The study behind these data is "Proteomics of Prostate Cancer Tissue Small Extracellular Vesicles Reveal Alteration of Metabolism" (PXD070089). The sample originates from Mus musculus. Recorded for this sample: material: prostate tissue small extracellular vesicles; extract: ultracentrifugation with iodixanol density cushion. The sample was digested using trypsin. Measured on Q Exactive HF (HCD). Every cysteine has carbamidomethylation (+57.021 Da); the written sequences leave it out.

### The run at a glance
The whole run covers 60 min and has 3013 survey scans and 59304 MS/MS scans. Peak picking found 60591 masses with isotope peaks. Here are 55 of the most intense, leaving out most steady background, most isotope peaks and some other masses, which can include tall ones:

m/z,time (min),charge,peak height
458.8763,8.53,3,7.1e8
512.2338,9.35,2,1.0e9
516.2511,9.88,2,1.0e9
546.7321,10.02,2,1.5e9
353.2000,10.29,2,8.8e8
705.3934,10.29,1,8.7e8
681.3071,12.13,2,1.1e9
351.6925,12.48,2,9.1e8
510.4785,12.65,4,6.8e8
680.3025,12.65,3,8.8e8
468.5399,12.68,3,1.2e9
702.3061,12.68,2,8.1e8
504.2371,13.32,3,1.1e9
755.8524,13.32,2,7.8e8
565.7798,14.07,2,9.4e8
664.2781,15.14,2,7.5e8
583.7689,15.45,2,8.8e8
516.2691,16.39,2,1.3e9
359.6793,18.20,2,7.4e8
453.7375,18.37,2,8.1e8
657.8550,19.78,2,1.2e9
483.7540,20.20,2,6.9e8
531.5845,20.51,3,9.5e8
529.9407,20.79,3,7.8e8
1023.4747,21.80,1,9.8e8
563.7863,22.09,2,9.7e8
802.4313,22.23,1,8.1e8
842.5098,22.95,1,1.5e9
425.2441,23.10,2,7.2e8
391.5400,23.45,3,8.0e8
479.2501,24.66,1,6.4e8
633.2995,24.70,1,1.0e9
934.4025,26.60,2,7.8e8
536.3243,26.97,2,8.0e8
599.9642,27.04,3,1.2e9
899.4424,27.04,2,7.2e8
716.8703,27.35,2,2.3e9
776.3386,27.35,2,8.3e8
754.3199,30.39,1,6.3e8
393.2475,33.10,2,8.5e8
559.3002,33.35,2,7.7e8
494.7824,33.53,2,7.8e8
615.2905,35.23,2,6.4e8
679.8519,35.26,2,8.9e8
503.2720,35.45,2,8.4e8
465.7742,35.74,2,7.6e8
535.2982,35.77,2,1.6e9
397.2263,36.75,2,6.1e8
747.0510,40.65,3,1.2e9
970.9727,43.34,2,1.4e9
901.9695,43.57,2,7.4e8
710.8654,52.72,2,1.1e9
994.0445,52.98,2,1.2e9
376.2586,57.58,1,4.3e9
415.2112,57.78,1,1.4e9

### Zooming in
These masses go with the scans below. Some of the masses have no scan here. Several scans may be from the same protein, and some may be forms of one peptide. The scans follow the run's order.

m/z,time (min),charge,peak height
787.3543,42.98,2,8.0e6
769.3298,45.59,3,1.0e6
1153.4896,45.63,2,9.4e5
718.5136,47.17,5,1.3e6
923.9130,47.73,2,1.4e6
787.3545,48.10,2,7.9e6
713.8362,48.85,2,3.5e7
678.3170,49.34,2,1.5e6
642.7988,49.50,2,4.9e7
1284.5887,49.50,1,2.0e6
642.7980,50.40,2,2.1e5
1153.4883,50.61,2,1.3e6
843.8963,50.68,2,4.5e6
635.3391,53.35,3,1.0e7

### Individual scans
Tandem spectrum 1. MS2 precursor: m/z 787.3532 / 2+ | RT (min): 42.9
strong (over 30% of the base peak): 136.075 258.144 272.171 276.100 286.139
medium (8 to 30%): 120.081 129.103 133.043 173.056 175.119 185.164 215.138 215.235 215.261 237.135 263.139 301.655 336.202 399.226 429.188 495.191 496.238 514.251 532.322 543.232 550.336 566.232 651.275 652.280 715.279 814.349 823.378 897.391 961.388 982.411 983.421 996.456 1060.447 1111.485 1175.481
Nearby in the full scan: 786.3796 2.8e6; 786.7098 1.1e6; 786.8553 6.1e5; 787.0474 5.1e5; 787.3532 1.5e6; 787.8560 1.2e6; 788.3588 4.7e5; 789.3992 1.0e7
Possible peptides: {"DGLLDVM[Oxidation]VGDNHAAM": "99%"}
Source protein: Mucin-2 (Fcgbpl1, E9PVG8)
Annotated peaks: 173.056: b2, 258.144: a3, 286.139: b3, 399.226: b4, 429.188: y4, 496.238: b5-18, 514.251: b5, 543.232: y5, 715.279: y7, 814.349: y8, 897.391: y9-64, 961.388: y9, 996.456: y10-64, 1060.447: y10, 1111.485: y11-64, 1175.481: y11

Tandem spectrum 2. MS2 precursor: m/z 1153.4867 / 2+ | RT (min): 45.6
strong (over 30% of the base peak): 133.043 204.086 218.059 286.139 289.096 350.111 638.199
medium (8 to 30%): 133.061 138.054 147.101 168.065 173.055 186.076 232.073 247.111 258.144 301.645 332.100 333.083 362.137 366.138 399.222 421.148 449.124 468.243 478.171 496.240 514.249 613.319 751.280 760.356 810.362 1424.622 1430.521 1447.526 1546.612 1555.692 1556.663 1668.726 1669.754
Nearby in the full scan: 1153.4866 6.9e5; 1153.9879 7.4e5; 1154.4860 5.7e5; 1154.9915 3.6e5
Against scan 1, the neutral mass is about 732.27 Da heavier. Recurring here: scan 1's b2, b3, b4 and b5. Shifted by that mass: that scan's y8 to 1546.612 (y15 here).
Possible peptides: {"DGLLDVM[Oxidation]VGDNHAAMLCGACGN": "99%"}
Source protein: Mucin-2 (Fcgbpl1, E9PVG8)
Annotated peaks: 133.043: Imm-C(cam), 133.061: y1, 173.055: b2, 218.059: internal-CG, 232.073: internal-AC, 247.111: internal-VM[Oxidation], 258.144: a3, 286.139: b3, 289.096: internal-CGA, 332.100: y3-18, 333.083: y3-17, 350.111: y3, 362.137: internal-DVM[Oxidation], 399.222: b4, 421.148: y4, 449.124: internal-CGAC, 478.171: y5, 496.240: b5-18, 514.249: b5, 613.319: b6, 638.199: y6, 751.280: y7, 760.356: b7, 1430.521: y14-17, 1546.612: y15, 1555.692: b15

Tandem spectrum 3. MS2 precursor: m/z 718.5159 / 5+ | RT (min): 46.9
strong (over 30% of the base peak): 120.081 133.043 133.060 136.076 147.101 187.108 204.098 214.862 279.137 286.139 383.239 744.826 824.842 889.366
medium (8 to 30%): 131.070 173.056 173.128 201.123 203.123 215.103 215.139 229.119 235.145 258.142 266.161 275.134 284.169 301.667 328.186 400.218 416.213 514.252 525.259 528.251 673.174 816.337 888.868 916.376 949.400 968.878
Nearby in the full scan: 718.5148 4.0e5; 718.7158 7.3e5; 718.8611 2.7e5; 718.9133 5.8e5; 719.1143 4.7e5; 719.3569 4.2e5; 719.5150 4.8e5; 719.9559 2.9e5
Possible peptides: {"DGLLDVMVGDNHAAMLCGACGNFDGDRN[Deamidated]NDVHK": "40%", "DGLLDVMVGDNHAAMLCGACGNFDGDRNN[Deamidated]DVHK": "35%", "DGLLDVMVGDNHAAMLCGACGN[Deamidated]FDGDRNNDVHK": "5%"}
The site of the modification is ambiguous.
Source protein: Mucin-2 (Fcgbpl1, E9PVG8)
Annotated peaks for the first candidate: 120.081: Imm-F, 133.043: Imm-C(cam), 173.056: b2, 258.142: a3, 266.161: y2-18, 284.169: y2, 286.139: b3, 328.186: internal-LDV, 383.239: y3, 514.252: b5, 528.251: y9^2+, 744.826: y13^2+, 816.337: y14-17^2+, 824.842: y14^2+, 888.868: y16^2+, 889.366: y16^2+ iso1, 968.878: y17^2+

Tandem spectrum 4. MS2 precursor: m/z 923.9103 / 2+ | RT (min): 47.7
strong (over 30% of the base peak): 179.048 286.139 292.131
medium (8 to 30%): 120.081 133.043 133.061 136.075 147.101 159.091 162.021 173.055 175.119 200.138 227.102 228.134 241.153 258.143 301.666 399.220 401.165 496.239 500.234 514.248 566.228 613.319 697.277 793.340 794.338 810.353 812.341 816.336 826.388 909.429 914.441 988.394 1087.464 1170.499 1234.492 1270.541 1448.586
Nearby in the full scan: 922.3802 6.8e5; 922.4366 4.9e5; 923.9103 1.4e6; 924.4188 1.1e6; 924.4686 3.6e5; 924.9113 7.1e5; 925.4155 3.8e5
Compared with scan 1, this peptide measures about 273.11 Da heavier. The peaks in common include scan 1's b2, b3, b4 and b5. Moved by the same mass: that scan's y7 to 988.394 (y9 here), y8 to 1087.464 (y10 here), y9 to 1234.492 (y11 here), y11 to 1448.586 (y13 here).
Possible peptides: {"DGLLDVM[Oxidation]VGDNHAAMLC": "99%"}
Source protein: Mucin-2 (Fcgbpl1, E9PVG8)
Annotated peaks: 133.043: Imm-C(cam), 173.055: b2, 179.048: y1, 258.143: a3, 286.139: b3, 292.131: y2, 399.220: b4, 496.239: b5-18, 514.248: b5, 613.319: b6, 988.394: y9, 1087.464: y10, 1170.499: y11-64, 1234.492: y11, 1448.586: y13

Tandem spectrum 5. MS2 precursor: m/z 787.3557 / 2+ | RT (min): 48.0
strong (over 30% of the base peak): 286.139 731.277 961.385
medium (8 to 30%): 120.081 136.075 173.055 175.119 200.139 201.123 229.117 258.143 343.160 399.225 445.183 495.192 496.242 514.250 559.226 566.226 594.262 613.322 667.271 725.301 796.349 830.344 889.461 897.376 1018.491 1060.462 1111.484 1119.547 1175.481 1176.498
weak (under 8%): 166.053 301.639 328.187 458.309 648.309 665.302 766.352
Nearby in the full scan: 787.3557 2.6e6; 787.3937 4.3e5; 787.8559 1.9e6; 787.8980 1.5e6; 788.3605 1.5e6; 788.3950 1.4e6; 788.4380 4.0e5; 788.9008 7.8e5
Same precursor as scan 1, but 5 min later. A modification may sit on another residue here, which would move the fragments between the two sites. Shared peaks include that scan's b2, b3, b4, b5, y9, y10 and y11.
Possible peptides: {"DGLLDVMVGDNHAAM[Oxidation]": "99%"}
Source protein: Mucin-2 (Fcgbpl1, E9PVG8)
Annotated peaks: 166.053: y1, 173.055: b2, 201.123: internal-LD-28, 229.117: internal-LD, 258.143: a3, 286.139: b3, 328.187: internal-LDV, 399.225: b4, 445.183: y4, 496.242: b5-18, 514.250: b5, 559.226: y5, 613.322: b6, 731.277: y7, 766.352: y8-64, 830.344: y8, 961.385: y9, 1060.462: y10, 1111.484: y11-64, 1175.481: y11

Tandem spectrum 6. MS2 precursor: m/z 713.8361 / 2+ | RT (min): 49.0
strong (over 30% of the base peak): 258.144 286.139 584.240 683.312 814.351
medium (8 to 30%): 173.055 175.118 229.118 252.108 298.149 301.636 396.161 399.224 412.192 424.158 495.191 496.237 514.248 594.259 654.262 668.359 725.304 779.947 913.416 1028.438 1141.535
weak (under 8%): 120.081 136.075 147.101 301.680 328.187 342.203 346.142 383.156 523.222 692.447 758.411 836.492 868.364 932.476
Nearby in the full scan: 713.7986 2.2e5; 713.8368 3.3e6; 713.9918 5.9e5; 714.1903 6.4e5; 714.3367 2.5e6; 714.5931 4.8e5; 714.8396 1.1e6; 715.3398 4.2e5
Against scan 1, the neutral mass is about 147.03 Da lighter. The peaks in common include scan 1's b2, b3, b4 and b5. Moved by the same mass: that scan's y9 to 814.351 (y8 here), y10 to 913.416 (y9 here), y11 to 1028.438 (y10 here).
Possible peptides: {"DGLLDVMVGDNHAA": "99%"}
Source protein: Mucin-2 (Fcgbpl1, E9PVG8)
Annotated peaks: 173.055: b2, 229.118: internal-LD, 252.108: internal-NH, 258.144: a3, 286.139: b3, 298.149: y3, 328.187: internal-LDV, 342.203: internal-LLD, 346.142: internal-DVM, 399.224: b4, 412.192: y4, 424.158: internal-GDNH, 496.237: b5-18, 514.248: b5, 584.240: y6, 683.312: y7, 814.351: y8, 913.416: y9, 1028.438: y10, 1141.535: y11

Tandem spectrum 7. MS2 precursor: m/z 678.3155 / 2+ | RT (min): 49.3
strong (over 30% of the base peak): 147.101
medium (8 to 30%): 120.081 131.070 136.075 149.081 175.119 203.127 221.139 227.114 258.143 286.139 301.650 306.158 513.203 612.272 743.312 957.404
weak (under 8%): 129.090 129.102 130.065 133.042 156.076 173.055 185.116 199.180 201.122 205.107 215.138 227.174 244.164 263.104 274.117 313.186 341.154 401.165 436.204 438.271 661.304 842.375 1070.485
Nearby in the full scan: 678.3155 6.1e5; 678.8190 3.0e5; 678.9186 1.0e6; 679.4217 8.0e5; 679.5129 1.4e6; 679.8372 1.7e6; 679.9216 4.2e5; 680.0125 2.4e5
Relative to scan 6, this peptide measures about 71.04 Da lighter. Shared peaks include scan 6's b2 and b3. Shifted by that mass: that scan's y3 to 227.114 (y2 here), y4 to 341.154 (y3 here), y6 to 513.203 (y5 here), y7 to 612.272 (y6 here), y8 to 743.312 (y7 here).
Possible peptides: {"DGLLDVMVGDNHA": "99%"}
Source protein: Mucin-2 (Fcgbpl1, E9PVG8)
Annotated peaks: 173.055: b2, 227.114: y2, 258.143: a3, 286.139: b3, 341.154: y3, 513.203: y5, 612.272: y6, 743.312: y7, 842.375: y8, 957.404: y9, 1070.485: y10

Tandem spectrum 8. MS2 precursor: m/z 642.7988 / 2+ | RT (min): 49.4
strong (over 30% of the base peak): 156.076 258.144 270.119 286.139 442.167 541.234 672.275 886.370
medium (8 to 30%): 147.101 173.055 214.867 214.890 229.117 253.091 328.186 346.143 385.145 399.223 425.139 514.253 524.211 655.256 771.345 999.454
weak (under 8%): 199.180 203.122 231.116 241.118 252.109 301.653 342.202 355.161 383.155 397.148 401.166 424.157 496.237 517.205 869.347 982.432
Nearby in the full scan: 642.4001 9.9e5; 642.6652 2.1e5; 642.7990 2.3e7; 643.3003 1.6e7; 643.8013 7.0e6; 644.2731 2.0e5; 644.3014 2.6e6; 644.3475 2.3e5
Against scan 7, the neutral mass is about 71.03 Da lighter. Recurring here: that scan's b2 and b3. Shifted by that mass: scan 7's y2 to 156.076 (y1 here), y3 to 270.119 (y2 here), y5 to 442.167 (y4 here), y6 to 541.234 (y5 here), y7 to 672.275 (y6 here).
Possible peptides: {"DGLLDVMVGDNH": "99%"}
Source protein: Mucin-2 (Fcgbpl1, E9PVG8)
Annotated peaks: 156.076: y1, 173.055: b2, 203.122: internal-VM-28, 229.117: internal-LD, 231.116: internal-VM, 252.109: y2-18, 253.091: y2-17, 258.144: a3, 270.119: y2, 286.139: b3, 328.186: internal-LDV, 342.202: internal-LLD, 346.143: internal-DVM, 385.145: y3, 399.223: b4, 424.157: y4-18, 425.139: y4-17, 442.167: y4, 496.237: b5-18, 514.253: b5, 524.211: y5-17, 541.234: y5, 672.275: y6, 771.345: y7, 869.347: y8-17, 886.370: y8, 982.432: y9-17, 999.454: y9

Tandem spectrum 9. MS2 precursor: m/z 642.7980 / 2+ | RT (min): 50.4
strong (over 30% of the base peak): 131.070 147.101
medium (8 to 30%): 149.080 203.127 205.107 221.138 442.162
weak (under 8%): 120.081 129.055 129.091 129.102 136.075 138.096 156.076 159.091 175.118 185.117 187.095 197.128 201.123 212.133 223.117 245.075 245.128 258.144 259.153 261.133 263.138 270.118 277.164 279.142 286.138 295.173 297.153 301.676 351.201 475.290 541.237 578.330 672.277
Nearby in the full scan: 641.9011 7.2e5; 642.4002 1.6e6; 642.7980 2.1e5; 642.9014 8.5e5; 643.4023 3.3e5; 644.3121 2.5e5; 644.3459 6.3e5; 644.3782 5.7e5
The same precursor as scan 8. The peaks in common include that scan's b3, y1, y2, y4, y5 and y6.
Possible peptides: {"DGLLDVMVGDNH": "85%"}
Source protein: Mucin-2 (Fcgbpl1, E9PVG8)
Annotated peaks: 156.076: y1, 258.144: a3, 270.118: y2, 286.138: b3, 442.162: y4, 541.237: y5, 672.277: y6

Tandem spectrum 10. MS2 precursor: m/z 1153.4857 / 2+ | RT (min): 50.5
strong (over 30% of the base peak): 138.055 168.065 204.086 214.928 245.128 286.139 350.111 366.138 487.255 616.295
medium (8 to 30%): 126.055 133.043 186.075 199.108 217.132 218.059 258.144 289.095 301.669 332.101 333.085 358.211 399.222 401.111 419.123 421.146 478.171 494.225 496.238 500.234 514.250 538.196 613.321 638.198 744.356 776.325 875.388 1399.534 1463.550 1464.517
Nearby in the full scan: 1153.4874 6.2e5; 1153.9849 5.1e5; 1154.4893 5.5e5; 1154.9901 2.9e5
The same precursor as scan 2, but 5 min later. A modification may sit on another residue here, which would move the fragments between the two sites. Shared peaks include scan 2's b3, b4, b5, b6, y3, y4, y5 and y6.
Possible peptides: {"DGLLDVMVGDNHAAM[Oxidation]LCGACGN": "90%"}
Source protein: Mucin-2 (Fcgbpl1, E9PVG8)
Annotated peaks: 133.043: Imm-C(cam), 258.144: a3, 286.139: b3, 289.095: internal-CGA, 332.101: y3-18, 333.085: y3-17, 350.111: y3, 399.222: b4, 421.146: y4, 478.171: y5, 496.238: b5-18, 514.250: b5, 613.321: b6, 638.198: y6, 744.356: b7, 1399.534: y14-64, 1463.550: y14

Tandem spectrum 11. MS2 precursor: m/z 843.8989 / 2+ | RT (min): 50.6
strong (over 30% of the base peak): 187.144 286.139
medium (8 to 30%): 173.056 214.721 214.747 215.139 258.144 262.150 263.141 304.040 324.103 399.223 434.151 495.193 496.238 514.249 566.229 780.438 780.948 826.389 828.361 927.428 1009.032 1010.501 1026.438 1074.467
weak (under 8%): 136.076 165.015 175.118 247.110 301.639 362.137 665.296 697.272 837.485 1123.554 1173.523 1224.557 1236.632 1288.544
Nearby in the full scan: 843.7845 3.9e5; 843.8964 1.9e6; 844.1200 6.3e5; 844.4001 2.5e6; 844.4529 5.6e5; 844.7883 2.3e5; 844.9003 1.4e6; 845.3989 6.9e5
Against scan 5, the neutral mass is about 113.09 Da heavier. Recurring here: that scan's b2, b3, b4 and b5. Shifted by that mass: scan 5's y9 to 1074.467 (y10 here), y10 to 1173.523 (y11 here), y11 to 1288.544 (y12 here).
Possible peptides: {"DGLLDVM[Oxidation]VGDNHAAML": "99%"}
Source protein: Mucin-2 (Fcgbpl1, E9PVG8)
Annotated peaks: 173.056: b2, 258.144: a3, 263.141: y2, 286.139: b3, 362.137: internal-DVM[Oxidation], 399.223: b4, 496.238: b5-18, 514.249: b5, 828.361: y8, 927.428: y9, 1074.467: y10, 1173.523: y11, 1224.557: y12-64, 1288.544: y12

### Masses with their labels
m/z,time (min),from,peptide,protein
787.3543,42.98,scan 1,DGLLDVM[Oxidation]VGDNHAAM,Fcgbpl1
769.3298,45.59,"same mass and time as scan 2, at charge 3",DGLLDVM[Oxidation]VGDNHAAMLCGACGN,Fcgbpl1
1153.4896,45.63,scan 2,DGLLDVM[Oxidation]VGDNHAAMLCGACGN,Fcgbpl1
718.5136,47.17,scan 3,DGLLDVMVGDNHAAMLCGACGNFDGDRN[Deamidated]NDVHK (site uncertain),Fcgbpl1
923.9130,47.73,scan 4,DGLLDVM[Oxidation]VGDNHAAMLC,Fcgbpl1
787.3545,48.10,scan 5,DGLLDVMVGDNHAAM[Oxidation],Fcgbpl1
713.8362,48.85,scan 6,DGLLDVMVGDNHAA,Fcgbpl1
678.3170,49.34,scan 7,DGLLDVMVGDNHA,Fcgbpl1
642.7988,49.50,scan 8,DGLLDVMVGDNH,Fcgbpl1
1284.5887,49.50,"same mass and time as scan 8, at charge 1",DGLLDVMVGDNH,Fcgbpl1
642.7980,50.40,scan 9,DGLLDVMVGDNH,Fcgbpl1
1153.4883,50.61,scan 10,DGLLDVMVGDNHAAM[Oxidation]LCGACGN,Fcgbpl1
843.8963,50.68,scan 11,DGLLDVM[Oxidation]VGDNHAAML,Fcgbpl1
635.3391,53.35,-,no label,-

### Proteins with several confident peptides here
- Scans 1, 2, 3, 4, 5, 6, 7, 8, 9, 10 and 11: 8 peptides of Mucin-2 (Fcgbpl1, E9PVG8). These scans cover residues 2529-2561 of its 2581 residues.